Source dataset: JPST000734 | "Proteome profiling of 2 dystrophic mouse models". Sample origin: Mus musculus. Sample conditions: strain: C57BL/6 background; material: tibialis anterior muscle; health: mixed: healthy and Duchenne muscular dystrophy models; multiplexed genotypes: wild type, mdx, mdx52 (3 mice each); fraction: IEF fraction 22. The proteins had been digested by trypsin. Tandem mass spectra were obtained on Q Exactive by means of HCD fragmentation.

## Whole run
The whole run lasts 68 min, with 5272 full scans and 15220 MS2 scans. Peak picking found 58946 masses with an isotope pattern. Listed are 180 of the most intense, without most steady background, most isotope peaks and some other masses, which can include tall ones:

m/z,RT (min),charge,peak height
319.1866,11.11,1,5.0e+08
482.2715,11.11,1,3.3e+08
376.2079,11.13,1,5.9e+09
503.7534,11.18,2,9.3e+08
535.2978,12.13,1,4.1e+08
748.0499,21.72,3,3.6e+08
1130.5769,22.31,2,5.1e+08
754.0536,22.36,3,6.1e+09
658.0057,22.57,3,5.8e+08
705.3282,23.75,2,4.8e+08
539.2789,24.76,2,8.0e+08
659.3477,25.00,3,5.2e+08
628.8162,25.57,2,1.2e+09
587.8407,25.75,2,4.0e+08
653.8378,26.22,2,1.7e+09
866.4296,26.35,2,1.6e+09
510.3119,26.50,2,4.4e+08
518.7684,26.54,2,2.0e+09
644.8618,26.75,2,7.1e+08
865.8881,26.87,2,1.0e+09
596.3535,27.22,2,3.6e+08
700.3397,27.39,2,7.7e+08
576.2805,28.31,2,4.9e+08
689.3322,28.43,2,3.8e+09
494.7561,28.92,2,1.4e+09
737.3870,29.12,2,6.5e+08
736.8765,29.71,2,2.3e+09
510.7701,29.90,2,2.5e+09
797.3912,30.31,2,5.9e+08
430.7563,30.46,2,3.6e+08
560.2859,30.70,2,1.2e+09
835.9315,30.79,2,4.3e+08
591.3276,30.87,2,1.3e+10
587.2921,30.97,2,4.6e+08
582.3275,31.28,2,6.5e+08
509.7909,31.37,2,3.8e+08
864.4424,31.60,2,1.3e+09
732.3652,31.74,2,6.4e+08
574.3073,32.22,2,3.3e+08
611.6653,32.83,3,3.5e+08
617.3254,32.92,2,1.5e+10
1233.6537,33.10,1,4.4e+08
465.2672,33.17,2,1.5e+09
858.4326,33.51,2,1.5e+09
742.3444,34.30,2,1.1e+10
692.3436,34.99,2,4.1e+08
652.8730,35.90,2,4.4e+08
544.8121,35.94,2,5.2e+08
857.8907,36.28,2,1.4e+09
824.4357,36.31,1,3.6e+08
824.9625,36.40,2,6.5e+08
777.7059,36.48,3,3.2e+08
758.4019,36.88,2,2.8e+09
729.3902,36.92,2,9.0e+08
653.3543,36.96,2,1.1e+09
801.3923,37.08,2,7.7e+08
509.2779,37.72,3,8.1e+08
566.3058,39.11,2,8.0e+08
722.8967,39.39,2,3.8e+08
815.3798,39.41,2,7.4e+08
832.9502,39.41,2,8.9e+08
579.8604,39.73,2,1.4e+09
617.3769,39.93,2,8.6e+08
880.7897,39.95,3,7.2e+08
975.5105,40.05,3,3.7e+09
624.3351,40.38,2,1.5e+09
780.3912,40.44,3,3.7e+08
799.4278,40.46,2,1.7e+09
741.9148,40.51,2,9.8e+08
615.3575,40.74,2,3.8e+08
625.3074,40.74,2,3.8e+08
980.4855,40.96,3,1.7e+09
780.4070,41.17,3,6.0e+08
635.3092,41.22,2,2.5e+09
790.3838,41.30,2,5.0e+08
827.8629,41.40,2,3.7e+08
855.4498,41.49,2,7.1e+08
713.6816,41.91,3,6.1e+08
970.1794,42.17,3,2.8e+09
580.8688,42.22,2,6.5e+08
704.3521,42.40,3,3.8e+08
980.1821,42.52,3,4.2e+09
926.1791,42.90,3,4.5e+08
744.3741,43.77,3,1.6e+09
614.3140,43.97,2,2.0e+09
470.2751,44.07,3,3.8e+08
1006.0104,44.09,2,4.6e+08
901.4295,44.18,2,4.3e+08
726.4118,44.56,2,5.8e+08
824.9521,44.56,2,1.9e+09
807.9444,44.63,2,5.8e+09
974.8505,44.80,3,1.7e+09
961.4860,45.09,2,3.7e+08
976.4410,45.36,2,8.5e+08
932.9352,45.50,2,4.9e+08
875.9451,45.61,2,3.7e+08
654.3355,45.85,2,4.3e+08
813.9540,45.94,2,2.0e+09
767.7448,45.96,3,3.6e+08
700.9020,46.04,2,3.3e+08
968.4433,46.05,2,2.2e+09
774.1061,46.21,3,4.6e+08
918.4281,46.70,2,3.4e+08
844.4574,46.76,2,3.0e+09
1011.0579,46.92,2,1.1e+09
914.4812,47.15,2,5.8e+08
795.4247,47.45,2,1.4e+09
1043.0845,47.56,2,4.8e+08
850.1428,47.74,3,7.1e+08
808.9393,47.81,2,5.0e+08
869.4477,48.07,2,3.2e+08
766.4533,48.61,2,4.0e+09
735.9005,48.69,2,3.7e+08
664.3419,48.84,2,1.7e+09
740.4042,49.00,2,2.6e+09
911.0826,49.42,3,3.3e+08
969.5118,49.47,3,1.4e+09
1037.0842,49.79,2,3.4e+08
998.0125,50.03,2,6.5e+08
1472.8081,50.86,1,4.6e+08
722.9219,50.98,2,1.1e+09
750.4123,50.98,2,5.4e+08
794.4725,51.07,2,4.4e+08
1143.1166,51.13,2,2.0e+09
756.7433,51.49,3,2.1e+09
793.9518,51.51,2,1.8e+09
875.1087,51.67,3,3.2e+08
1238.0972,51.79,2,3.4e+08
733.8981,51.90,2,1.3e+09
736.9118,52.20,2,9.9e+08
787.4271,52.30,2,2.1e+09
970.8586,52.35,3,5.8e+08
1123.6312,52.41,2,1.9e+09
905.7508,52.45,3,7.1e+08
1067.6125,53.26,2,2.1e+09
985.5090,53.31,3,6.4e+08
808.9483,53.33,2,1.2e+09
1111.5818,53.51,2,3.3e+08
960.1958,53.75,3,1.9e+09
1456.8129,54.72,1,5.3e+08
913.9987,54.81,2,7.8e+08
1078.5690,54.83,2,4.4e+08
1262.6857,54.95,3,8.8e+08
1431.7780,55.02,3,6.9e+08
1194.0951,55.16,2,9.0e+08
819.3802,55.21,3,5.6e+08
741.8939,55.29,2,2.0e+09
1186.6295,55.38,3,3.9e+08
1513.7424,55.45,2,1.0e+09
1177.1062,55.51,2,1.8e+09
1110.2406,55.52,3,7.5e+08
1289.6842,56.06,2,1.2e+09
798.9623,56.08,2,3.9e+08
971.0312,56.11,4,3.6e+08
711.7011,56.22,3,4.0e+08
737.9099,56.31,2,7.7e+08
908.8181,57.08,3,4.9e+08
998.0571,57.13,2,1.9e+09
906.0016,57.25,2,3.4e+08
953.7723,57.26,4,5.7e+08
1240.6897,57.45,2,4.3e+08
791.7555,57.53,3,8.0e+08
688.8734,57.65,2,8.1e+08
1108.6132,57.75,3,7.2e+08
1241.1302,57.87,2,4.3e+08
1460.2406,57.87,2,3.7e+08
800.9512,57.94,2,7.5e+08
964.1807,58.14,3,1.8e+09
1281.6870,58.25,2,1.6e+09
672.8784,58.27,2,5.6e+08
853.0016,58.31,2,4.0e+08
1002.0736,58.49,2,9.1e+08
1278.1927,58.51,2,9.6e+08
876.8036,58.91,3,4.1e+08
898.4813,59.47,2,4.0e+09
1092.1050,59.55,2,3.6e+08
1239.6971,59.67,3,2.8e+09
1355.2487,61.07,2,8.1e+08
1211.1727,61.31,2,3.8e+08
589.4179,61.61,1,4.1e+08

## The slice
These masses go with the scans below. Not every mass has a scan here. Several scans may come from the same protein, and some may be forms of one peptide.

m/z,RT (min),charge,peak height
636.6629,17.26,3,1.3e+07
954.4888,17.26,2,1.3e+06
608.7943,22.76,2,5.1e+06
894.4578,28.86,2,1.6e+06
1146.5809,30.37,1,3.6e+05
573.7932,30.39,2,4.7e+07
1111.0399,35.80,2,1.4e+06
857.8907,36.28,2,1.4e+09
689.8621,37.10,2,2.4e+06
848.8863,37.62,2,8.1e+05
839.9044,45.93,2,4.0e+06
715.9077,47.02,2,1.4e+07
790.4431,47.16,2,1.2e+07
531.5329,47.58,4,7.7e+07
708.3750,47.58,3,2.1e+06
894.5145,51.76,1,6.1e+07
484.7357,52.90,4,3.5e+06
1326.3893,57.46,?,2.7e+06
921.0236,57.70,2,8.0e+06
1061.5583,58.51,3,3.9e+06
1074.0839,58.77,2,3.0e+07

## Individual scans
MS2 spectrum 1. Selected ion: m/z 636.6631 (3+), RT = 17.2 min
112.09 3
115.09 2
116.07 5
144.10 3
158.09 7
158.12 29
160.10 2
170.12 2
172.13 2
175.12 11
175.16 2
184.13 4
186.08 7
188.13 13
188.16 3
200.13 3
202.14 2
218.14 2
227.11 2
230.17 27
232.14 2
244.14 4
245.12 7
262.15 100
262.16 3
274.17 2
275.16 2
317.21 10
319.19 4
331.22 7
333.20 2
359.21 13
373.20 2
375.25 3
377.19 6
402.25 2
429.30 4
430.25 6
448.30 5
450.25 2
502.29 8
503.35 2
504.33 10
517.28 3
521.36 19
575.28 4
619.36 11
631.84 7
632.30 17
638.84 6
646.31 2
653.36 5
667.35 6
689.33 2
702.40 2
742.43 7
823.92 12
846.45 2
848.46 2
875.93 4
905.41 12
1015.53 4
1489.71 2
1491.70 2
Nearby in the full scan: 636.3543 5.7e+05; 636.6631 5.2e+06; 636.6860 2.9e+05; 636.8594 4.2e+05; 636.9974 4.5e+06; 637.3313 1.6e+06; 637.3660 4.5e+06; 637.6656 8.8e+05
Leading candidate: [TMT6plex]-EASDGTDK[TMT6plex]APTDSR - 99%
Fragment annotation:
262.15,y2
230.17,cleaved tag
632.30,b4
359.21,b1
823.92,b12^2
905.41,b7
175.12,y1
502.29,y7^2
158.09,y1-NH3
631.84,b8^2
331.22,a1
245.12,y2-NH3
638.84,y10^2
667.35,b9^2
430.25,b2
244.14,y2-H2O
429.30,internal K[TMT6plex]A
575.28,y5
517.28,b3
112.09,immonium R-NH3
689.33,b5
646.31,y6
402.25,a2

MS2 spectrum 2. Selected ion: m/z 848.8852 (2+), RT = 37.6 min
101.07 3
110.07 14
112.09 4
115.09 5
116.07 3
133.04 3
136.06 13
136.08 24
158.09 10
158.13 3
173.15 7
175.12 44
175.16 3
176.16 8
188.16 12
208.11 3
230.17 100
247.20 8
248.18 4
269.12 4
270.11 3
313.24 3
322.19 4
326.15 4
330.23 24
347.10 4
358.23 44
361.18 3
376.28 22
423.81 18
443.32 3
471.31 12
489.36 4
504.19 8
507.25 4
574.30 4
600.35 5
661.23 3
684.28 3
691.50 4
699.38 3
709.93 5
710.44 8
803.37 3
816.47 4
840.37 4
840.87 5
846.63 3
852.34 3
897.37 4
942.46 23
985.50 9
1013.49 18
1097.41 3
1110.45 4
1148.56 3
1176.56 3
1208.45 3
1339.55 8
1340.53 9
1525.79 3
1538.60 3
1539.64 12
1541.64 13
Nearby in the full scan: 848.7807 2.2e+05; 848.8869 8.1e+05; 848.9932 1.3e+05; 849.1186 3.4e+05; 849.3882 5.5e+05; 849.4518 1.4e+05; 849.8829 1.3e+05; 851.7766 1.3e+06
Leading candidate: [TMT6plex]-QLED[Dehydrated]MNAYC[Carbamidomethyl]GER - 85%; else another sequence or form - 15%
Fragment annotation:
230.17,cleaved tag
175.12,y1
358.23,b1
330.23,a1
136.08,immonium Y
942.46,b6
1013.49,b7
471.31,b2
158.09,y1-NH3
985.50,a7
504.19,y4-NH3
1339.55,y11
840.87,p-NH3^2 iso1
600.35,b3
112.09,immonium R-NH3
347.10,internal C[Carbamidomethyl]GE
840.37,p-NH3^2
101.07,immonium Q
1176.56,b8
1208.45,y10-H2O
443.32,a2
361.18,y3
684.28,y5
1148.56,a8
1097.41,y9
852.34,y7-NH3
133.04,immonium C(cam)

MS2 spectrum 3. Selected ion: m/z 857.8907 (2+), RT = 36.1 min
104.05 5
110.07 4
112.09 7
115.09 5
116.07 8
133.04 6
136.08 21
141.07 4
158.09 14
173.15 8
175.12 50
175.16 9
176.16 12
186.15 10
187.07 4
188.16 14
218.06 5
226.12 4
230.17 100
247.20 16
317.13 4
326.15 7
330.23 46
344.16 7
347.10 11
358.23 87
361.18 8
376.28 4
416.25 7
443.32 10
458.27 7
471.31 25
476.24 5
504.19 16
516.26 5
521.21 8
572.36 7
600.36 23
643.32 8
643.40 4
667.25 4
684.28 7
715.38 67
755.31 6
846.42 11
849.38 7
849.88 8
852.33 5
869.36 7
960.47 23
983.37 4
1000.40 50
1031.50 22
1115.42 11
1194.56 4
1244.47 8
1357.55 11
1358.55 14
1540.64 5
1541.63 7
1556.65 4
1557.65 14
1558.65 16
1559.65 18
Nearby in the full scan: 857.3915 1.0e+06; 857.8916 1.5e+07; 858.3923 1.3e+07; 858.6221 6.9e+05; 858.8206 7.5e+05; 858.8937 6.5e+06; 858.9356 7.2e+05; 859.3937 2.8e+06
Compared with scan 2, the neutral mass is about 18.01 Da heavier. Shared peaks include scan 2's b1, b2, b3, y1, y3 and y5. Shifted by that mass: scan 2's b6 to 960.47, b7 to 1031.50, b8 to 1194.56, y9 to 1115.42, y11 to 1357.55.
Leading candidate: [TMT6plex]-QLEDMNAYC[Carbamidomethyl]GER - 99%
Fragment annotation:
230.17,cleaved tag
358.23,b1
715.38,b4
1000.40,y8
175.12,y1
330.23,a1
471.31,b2
600.36,b3
960.47,b6
1031.50,b7
136.08,immonium Y
504.19,y4-NH3
158.09,y1-NH3
1358.55,y11 iso1
1357.55,y11
347.10,internal C[Carbamidomethyl]GE
846.42,b5
1115.42,y9
443.32,a2
1244.47,y10
849.88,p-NH3^2 iso1
521.21,y4
361.18,y3
684.28,y5
112.09,immonium R-NH3
572.36,a3
849.38,p-NH3^2
869.36,y7
344.16,y3-NH3
755.31,y6
133.04,immonium C(cam)
218.06,internal C[Carbamidomethyl]G
852.33,y7-NH3
104.05,immonium M
1194.56,b8
317.13,internal MNA
667.25,y5-NH3
983.37,y8-NH3
187.07,internal GE

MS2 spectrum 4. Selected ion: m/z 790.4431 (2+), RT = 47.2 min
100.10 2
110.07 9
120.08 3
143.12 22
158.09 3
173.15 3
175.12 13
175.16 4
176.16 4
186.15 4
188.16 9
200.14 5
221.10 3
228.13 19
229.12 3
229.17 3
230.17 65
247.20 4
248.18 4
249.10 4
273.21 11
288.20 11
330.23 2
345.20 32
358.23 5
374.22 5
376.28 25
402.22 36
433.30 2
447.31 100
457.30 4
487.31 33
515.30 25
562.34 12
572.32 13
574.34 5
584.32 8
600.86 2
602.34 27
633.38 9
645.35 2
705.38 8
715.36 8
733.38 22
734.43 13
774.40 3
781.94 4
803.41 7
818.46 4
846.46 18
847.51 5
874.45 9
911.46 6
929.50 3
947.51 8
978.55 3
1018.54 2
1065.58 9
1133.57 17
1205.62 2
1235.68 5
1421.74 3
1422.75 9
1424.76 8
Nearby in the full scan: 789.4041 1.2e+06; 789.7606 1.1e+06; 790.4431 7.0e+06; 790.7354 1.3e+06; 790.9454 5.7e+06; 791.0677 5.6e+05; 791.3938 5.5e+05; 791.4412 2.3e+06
Leading candidate: [TMT6plex]-DGISMLTADAK[TMT6plex] - 99%
Fragment annotation:
447.31,y2
230.17,cleaved tag
402.22,b2
487.31,a3
345.20,b1
602.34,b4
515.30,b3
376.28,y1
733.38,b5
846.46,b6
1133.57,b9
734.43,y5
562.34,y3
633.38,y4
1065.58,y8
584.32,b4-H2O
705.38,a5
715.36,b5-H2O
947.51,b7
374.22,a2
1235.68,y10
574.34,a4
847.51,y6
818.46,a6
929.50,b7-H2O
978.55,y7
1018.54,b8
Likely co-fragmented peptide: [TMT6plex]-QVDSSGAIDTQQHEEVELR (3+, m/z 790.73): y1 175.12, y2 288.20, b2 457.30, b3 572.32, y5 645.35, y6 774.40, b6 803.41, b7 874.45, y7 911.46

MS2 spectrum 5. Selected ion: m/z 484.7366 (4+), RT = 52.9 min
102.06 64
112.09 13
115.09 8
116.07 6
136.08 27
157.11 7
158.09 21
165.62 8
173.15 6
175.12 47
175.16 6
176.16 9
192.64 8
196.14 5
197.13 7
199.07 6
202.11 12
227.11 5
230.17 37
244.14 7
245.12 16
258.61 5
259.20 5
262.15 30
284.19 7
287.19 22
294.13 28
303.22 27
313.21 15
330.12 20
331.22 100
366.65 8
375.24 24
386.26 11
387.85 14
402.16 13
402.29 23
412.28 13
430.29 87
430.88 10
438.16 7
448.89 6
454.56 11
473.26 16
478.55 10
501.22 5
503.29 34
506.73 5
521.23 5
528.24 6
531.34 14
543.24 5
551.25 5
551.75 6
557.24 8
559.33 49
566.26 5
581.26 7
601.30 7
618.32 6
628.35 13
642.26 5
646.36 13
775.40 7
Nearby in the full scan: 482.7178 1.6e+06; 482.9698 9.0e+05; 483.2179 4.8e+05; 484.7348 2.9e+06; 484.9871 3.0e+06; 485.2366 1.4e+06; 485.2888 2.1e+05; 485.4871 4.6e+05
Leading candidate: [TMT6plex]-TVESEAASYLDQISR with a calcium ion in place of two protons (+37.947 Da); the site is not settled - 90%
Fragment annotation:
331.22,b1
430.29,b2
102.06,immonium E
559.33,b3
175.12,y1
230.17,cleaved tag
503.29,y4
262.15,y2
303.22,a1
136.08,immonium Y
375.24,y3
402.29,a2
158.09,y1-NH3
245.12,y2-NH3
531.34,a3
646.36,b4
628.35,b4-H2O
112.09,immonium R-NH3
412.28,b2-H2O
775.40,b5
581.26,y10^2
157.11,y1-H2O
244.14,y2-H2O
501.22,y8-H2O^2

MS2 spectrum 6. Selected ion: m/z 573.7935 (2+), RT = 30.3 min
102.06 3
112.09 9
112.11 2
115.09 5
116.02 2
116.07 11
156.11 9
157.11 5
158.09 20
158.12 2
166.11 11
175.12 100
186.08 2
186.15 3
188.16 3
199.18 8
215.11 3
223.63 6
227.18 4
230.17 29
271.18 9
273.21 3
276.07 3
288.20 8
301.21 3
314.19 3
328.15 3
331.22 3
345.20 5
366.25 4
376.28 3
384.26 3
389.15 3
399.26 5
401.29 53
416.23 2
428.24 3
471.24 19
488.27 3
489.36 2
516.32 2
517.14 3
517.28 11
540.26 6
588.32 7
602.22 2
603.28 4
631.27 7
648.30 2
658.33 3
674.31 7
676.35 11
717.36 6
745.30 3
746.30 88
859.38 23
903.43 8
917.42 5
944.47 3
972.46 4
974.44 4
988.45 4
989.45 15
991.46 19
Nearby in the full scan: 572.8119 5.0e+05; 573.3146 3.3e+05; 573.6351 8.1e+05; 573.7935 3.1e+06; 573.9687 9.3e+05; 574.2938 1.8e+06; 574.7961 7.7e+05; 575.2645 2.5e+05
Leading candidate: [TMT6plex]-SFEDLLR with a potassium ion in place of a proton (+37.956 Da) (unlocalised) - 90%
Fragment annotation:
175.12,y1
746.30,b4
401.29,y3
230.17,cleaved tag
859.38,b5
158.09,y1-NH3
112.09,immonium R-NH3
271.18,y2-NH3
199.18,internal LL-CO
288.20,y2
631.27,b3
157.11,y1-H2O
227.18,internal LL
603.28,a3
972.46,b6
944.47,a6
384.26,y3-NH3
516.32,y4

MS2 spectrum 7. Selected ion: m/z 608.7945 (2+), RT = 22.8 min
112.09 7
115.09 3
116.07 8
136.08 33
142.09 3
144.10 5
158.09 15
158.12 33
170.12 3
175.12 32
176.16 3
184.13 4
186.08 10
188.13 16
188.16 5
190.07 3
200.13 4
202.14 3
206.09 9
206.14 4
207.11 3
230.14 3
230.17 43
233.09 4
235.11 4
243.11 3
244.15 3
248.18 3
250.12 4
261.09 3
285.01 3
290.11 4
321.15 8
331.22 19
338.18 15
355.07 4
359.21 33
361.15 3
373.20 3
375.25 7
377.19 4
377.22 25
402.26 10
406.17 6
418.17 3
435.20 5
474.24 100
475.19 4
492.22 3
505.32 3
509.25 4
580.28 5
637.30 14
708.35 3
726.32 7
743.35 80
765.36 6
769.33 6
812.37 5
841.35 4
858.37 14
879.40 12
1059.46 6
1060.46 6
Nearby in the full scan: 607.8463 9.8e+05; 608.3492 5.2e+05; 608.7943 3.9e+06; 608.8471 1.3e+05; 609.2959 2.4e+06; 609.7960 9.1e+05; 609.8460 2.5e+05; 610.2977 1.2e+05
Leading candidate: [TMT6plex]-EN[Deamidated]YAGNYR - 99%
Fragment annotation:
474.24,b2
743.35,y6
230.17,cleaved tag
359.21,b1
136.08,immonium Y
175.12,y1
331.22,a1
158.09,y1-NH3
338.18,y2
637.30,b3
858.37,y7
879.40,b6
321.15,y2-NH3
726.32,y6-NH3
112.09,immonium R-NH3
406.17,internal YAGN
765.36,b5
580.28,y5
435.20,y3-NH3
841.35,y7-NH3
235.11,internal YA
509.25,y4
243.11,internal AGN
708.35,b4
492.22,y4-NH3
207.11,internal YA-CO

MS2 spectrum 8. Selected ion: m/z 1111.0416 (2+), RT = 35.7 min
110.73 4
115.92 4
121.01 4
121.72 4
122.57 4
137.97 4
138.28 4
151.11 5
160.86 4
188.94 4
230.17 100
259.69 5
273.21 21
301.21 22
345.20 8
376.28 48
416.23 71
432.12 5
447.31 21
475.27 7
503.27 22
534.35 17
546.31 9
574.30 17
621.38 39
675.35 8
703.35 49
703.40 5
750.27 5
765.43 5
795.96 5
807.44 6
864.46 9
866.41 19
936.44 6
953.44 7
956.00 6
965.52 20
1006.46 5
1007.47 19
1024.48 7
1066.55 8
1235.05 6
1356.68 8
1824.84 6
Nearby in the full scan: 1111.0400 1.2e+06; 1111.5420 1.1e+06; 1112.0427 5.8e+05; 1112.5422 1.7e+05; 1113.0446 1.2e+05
Leading candidate: [TMT6plex]-ADSAEYSAMTTGGQ[Deamidated]SSAK[TMT6plex] - 98%
Fragment annotation:
230.17,cleaved tag
416.23,b2
703.35,b5
376.28,y1
621.38,y4
503.27,b3
301.21,b1
447.31,y2
273.21,a1
965.52,y8
866.41,b6
534.35,y3
574.30,b4
864.46,y7
546.31,a4
1066.55,y9
675.35,a5
953.44,b7
1024.48,b8
475.27,a3
807.44,y6
1006.46,b8-H2O

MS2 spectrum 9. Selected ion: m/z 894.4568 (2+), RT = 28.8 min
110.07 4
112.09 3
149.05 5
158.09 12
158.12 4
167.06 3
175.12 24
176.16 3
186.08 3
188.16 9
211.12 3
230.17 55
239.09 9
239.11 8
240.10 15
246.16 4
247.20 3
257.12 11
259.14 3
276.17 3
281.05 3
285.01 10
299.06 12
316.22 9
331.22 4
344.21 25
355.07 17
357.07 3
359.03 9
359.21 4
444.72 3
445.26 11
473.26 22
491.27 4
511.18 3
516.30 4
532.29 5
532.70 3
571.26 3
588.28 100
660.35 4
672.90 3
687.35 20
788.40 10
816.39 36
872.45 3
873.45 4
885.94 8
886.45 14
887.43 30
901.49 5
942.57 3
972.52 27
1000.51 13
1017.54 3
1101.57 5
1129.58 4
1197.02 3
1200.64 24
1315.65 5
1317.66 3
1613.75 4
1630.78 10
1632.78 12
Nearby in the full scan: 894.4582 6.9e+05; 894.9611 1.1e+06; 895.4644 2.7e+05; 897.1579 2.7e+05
Leading candidate: [TMT6plex]-NEDVEALQQQQTR - 99%
Fragment annotation:
588.28,b3
230.17,cleaved tag
816.39,b5
887.43,b6
972.52,y8
344.21,b1
175.12,y1
1200.64,y10
473.26,b2
687.35,b4
886.45,p-NH3^2 iso1
1000.51,b7
158.09,y1-NH3
445.26,a2
257.12,internal QQ
788.40,y6
316.22,a1
885.94,p-NH3^2
1315.65,y11
901.49,y7
1101.57,y9
532.29,y4
660.35,y5
276.17,y2
259.14,y2-NH3
112.09,immonium R-NH3
571.26,b3-NH3

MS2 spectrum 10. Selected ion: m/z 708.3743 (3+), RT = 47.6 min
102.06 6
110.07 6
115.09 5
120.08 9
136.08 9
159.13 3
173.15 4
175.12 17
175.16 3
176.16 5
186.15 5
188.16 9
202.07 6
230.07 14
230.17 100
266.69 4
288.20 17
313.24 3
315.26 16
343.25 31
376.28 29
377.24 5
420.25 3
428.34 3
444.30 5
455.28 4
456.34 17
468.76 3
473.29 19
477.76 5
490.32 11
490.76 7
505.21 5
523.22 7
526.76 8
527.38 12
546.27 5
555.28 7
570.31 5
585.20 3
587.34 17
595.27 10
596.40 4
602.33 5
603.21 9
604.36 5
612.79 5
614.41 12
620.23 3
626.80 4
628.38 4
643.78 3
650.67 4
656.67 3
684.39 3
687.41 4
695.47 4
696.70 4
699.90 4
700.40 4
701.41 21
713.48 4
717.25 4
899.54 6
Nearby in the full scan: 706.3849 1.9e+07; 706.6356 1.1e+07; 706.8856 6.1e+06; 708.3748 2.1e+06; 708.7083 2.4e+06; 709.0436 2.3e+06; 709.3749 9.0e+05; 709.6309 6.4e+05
Leading candidate: [TMT6plex]-LIASVADDEAAVPNNK[TMT6plex] with a calcium ion in place of two protons (+37.947 Da) (unlocalised) - 90%
Fragment annotation:
230.17,cleaved tag
343.25,b1
376.28,y1
701.41,y4
473.29,y2-NH3
456.34,b2
587.34,y3-NH3
315.26,a1
527.38,b3
614.41,b4
490.32,y2
555.28,y8^2
899.54,b7
604.36,y3
546.27,y8-H2O^2
612.79,y9^2
713.48,b5
596.40,b4-H2O
695.47,b5-H2O
684.39,y4-NH3
428.34,a2

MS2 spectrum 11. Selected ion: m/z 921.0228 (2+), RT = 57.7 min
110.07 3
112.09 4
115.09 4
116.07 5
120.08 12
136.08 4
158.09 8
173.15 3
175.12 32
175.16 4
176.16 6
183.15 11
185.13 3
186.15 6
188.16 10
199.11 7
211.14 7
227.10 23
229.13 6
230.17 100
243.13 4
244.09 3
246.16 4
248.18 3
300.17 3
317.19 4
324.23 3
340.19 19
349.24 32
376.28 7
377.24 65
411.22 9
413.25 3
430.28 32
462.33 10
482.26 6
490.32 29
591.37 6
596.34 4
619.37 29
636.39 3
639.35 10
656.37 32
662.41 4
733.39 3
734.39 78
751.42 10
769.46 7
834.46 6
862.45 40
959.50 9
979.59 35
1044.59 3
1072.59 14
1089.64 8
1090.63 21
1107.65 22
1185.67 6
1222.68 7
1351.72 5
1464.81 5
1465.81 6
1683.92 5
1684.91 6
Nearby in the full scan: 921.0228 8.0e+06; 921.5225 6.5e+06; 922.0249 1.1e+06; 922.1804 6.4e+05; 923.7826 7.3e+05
Leading candidate: [TMT6plex]-FLEDQPIIPELAAR - 99%
Fragment annotation:
230.17,cleaved tag
734.39,b4
377.24,b1
862.45,b5
979.59,y9
175.12,y1
656.37,y6
349.24,a1
430.28,y4
619.37,b3
490.32,b2
227.10,internal PE
1107.65,y10
1090.63,y10-NH3
340.19,internal IPE
1072.59,b7
120.08,immonium F
183.15,internal PI-CO
462.33,a2
639.35,y6-NH3
959.50,b6
411.22,internal PELA
158.09,y1-NH3
1089.64,y10-H2O
211.14,internal PI
199.11,internal PE-CO
769.46,y7
1222.68,y11
1465.81,y13 iso1
1185.67,b8
482.26,internal PELAA
591.37,a3
229.13,y2-NH3
834.46,a5
1464.81,y13
1351.72,y12
112.09,immonium R-NH3
246.16,y2
243.13,internal LE
317.19,y3
244.09,internal DQ
1044.59,a7
185.13,internal LA
300.17,y3-NH3
413.25,y4-NH3
324.23,internal PII

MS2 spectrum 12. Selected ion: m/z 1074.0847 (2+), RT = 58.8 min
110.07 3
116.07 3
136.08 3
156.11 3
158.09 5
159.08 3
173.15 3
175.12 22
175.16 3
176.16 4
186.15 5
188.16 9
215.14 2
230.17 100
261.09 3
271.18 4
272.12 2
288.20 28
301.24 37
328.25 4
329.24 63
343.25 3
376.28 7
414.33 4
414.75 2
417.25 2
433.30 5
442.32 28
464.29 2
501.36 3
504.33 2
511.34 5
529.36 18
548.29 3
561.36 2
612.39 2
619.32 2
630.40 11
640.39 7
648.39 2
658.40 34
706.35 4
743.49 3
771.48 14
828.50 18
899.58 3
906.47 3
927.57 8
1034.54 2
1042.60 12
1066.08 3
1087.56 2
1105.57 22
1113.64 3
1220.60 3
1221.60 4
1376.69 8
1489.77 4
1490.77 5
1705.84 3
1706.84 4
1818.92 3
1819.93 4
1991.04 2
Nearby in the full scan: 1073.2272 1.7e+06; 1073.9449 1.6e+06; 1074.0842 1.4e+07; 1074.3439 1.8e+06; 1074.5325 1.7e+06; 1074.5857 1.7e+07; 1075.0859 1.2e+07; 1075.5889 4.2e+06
Leading candidate: [TMT6plex]-VLSELGVDAQSLSAMEIR - 99%
Fragment annotation:
230.17,cleaved tag
329.24,b1
301.24,a1
658.40,b4
442.32,b2
288.20,y2
175.12,y1
1105.57,y10
828.50,b6
529.36,b3
771.48,b5
1042.60,b8
630.40,a4
1376.69,y13
927.57,b7
640.39,b4-H2O
1490.77,y14 iso1
158.09,y1-NH3
511.34,b3-H2O
271.18,y2-NH3
414.33,a2
706.35,y6
1221.60,y11 iso1
1706.84,y16 iso1
1489.77,y14
1819.93,y17 iso1
906.47,y8
1220.60,y11
501.36,a3
1705.84,y16
743.49,a5
159.08,internal SA
1818.92,y17
1113.64,b9
548.29,y4
261.09,internal ME
899.58,a7
417.25,y3
619.32,y5
1087.56,y10-H2O
1034.54,y9
272.12,internal GVD

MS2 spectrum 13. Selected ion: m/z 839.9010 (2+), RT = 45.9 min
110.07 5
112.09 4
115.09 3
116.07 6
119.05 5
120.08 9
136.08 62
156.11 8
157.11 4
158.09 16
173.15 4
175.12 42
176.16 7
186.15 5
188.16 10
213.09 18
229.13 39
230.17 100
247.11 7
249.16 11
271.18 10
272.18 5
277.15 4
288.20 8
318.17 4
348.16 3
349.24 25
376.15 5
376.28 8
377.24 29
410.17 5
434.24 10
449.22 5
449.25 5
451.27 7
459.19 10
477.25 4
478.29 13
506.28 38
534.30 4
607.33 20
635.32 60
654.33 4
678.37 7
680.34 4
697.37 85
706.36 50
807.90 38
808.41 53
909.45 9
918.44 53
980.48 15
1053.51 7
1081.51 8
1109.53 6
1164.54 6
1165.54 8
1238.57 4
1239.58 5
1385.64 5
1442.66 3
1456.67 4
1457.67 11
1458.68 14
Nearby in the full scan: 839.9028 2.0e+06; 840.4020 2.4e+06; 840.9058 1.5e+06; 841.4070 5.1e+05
Leading candidate: [TMT6plex]-FEEAPDYM[Oxidation]YLR - 99%
Fragment annotation:
230.17,cleaved tag
697.37,y5-CH4SO
136.08,immonium Y
635.32,b3
808.41,p-CH4SO^2 iso1
918.44,b6
706.36,b4
175.12,y1
807.90,p-CH4SO^2
506.28,b2
377.24,b1
349.24,a1
607.33,a3
213.09,internal PD
158.09,y1-NH3
980.48,y8-CH4SO
478.29,a2
249.16,internal YL-CO
434.24,y3-NH3
271.18,y2-NH3
120.08,immonium F
909.45,y7-CH4SO
1081.51,b7
288.20,y2
1165.54,b8-CH4SO iso1
1053.51,a7
451.27,y3
678.37,a4
1164.54,b8-CH4SO
1109.53,y9-CH4SO
1239.58,y10-CH4SO iso1
376.15,internal PDY
534.30,y4-CH4SO
277.15,internal YL
112.09,immonium R-NH3
1238.57,y10-CH4SO
157.11,y1-H2O

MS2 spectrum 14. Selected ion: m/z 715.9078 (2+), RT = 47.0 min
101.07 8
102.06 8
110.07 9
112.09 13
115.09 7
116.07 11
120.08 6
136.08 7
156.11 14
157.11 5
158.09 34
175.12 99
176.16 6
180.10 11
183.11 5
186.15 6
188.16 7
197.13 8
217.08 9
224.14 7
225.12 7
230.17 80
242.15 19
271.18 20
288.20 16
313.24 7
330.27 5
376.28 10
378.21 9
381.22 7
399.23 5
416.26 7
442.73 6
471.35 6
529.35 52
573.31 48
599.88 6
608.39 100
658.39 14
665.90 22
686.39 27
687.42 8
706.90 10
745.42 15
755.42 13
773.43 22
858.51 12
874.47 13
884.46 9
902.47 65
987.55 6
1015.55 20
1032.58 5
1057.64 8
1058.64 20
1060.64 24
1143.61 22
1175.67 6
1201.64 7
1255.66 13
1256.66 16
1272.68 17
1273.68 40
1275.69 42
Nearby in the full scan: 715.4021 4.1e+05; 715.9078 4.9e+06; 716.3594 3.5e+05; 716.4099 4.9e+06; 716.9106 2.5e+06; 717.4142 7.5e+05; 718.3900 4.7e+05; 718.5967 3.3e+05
Leading candidate: [TMT6plex]-K[Succinyl]DLSELIQR - 55%; else [TMT6plex]-K[Succinyl]DLESLQIR - 10%; else [TMT6plex]-K[Succinyl]DLESLIQR - 5%; else another sequence or form - 30%
The order of two neighbouring residues is in doubt.
Fragment annotation (best match):
175.12,y1
230.17,cleaved tag
902.47,b5
529.35,y4
573.31,b2
158.09,y1-NH3
686.39,b3
773.43,b4
1015.55,b6
242.15,internal IQ
745.42,y6
658.39,y5
112.09,immonium R-NH3
755.42,b4-H2O
874.47,a5
858.51,y7
706.90,p-H2O^2
884.46,b5-H2O
378.21,b4-H2O^2
217.08,internal SE
101.07,immonium Q
102.06,immonium E
416.26,y3
442.73,b5-H2O^2
987.55,a6
399.23,y3-NH3
157.11,y1-H2O

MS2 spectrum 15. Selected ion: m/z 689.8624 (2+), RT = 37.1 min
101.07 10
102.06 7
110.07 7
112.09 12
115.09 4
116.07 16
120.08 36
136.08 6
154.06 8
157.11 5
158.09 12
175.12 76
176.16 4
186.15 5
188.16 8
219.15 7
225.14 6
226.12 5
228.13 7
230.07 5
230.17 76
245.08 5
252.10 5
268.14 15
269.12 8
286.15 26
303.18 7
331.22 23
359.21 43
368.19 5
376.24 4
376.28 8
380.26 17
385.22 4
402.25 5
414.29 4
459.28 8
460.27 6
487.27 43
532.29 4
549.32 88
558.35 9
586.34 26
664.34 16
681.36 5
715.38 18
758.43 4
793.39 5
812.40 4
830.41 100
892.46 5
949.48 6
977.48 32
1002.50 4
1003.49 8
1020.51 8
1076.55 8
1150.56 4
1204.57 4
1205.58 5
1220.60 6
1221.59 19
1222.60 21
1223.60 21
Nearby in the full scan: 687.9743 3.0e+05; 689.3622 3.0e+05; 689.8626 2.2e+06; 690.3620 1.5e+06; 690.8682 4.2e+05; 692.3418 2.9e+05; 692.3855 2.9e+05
Leading candidate: [TMT6plex]-EQVEDFVQR - 99%
Fragment annotation:
830.41,b5
549.32,y4
175.12,y1
230.17,cleaved tag
359.21,b1
487.27,b2
120.08,immonium F
977.48,b6
286.15,y2-NH3
586.34,b3
331.22,a1
715.38,b4
664.34,y5
158.09,y1-NH3
112.09,immonium R-NH3
101.07,immonium Q
558.35,a3
1076.55,b7
1020.51,y8
1003.49,y8-NH3
459.28,a2
228.13,internal QV
303.18,y2
102.06,immonium E
245.08,internal ED
157.11,y1-H2O
402.25,y3
793.39,y6
892.46,y7
385.22,y3-NH3
812.40,b5-H2O
1002.50,y8-H2O
532.29,y4-NH3

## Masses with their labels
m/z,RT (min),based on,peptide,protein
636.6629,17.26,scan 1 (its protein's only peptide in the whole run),[TMT6plex]-EASDGTDK[TMT6plex]APTDSR,Ppfibp1 (rests on one peptide)
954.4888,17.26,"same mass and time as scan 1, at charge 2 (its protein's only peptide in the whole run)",[TMT6plex]-EASDGTDK[TMT6plex]APTDSR,Ppfibp1 (rests on one peptide)
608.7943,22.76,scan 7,[TMT6plex]-EN[Deamidated]YAGNYR,Mybpc1
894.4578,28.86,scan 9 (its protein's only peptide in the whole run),[TMT6plex]-NEDVEALQQQQTR,Rilpl1 (rests on one peptide)
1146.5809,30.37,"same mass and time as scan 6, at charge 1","[TMT6plex]-SFEDLLR plus a potassium ion in place of a proton (+37.956 Da), site not determined",Pde4dip
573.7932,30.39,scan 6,[TMT6plex]-SFEDLLR with a potassium ion in place of a proton (+37.956 Da); the site is not settled,Pde4dip
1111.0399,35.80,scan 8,[TMT6plex]-ADSAEYSAMTTGGQ[Deamidated]SSAK[TMT6plex],Mybpc1
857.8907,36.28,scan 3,[TMT6plex]-QLEDMNAYC[Carbamidomethyl]GER,Mybpc1
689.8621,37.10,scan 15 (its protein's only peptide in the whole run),[TMT6plex]-EQVEDFVQR,Chd1l (rests on one peptide)
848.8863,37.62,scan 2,[TMT6plex]-QLED[Dehydrated]MNAYC[Carbamidomethyl]GER,Mybpc1
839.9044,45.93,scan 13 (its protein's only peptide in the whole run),[TMT6plex]-FEEAPDYM[Oxidation]YLR,Csnk1a1 (rests on one peptide)
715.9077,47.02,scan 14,[TMT6plex]-K[Succinyl]DLSELIQR (uncertain),-
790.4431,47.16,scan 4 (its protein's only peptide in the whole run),[TMT6plex]-DGISMLTADAK[TMT6plex],F11r (rests on one peptide)
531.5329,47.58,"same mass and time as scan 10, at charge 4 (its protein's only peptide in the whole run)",[TMT6plex]-LIASVADDEAAVPNNK[TMT6plex] + a calcium ion in place of two protons (+37.947 Da) (site open),Ldhb (rests on one peptide)
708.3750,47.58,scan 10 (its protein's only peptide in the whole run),"[TMT6plex]-LIASVADDEAAVPNNK[TMT6plex] plus a calcium ion in place of two protons (+37.947 Da), site not determined",Ldhb (rests on one peptide)
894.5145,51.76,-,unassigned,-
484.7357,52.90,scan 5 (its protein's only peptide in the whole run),"[TMT6plex]-TVESEAASYLDQISR and a calcium ion in place of two protons (+37.947 Da), position not fixed by the fragments",Psme3 (rests on one peptide)
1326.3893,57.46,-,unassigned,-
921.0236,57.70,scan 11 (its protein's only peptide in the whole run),[TMT6plex]-FLEDQPIIPELAAR,Ano8 (rests on one peptide)
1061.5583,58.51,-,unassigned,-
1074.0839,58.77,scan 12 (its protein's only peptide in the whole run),[TMT6plex]-VLSELGVDAQSLSAMEIR,Iars2 (rests on one peptide)

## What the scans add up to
- Scans 2, 3, 7 and 8: 3 peptides of Myosin-binding protein C, slow-type (Mybpc1, Q6P6L5). These scans cover residues 135-142, 348-359 and 409-426 of its 1124 residues.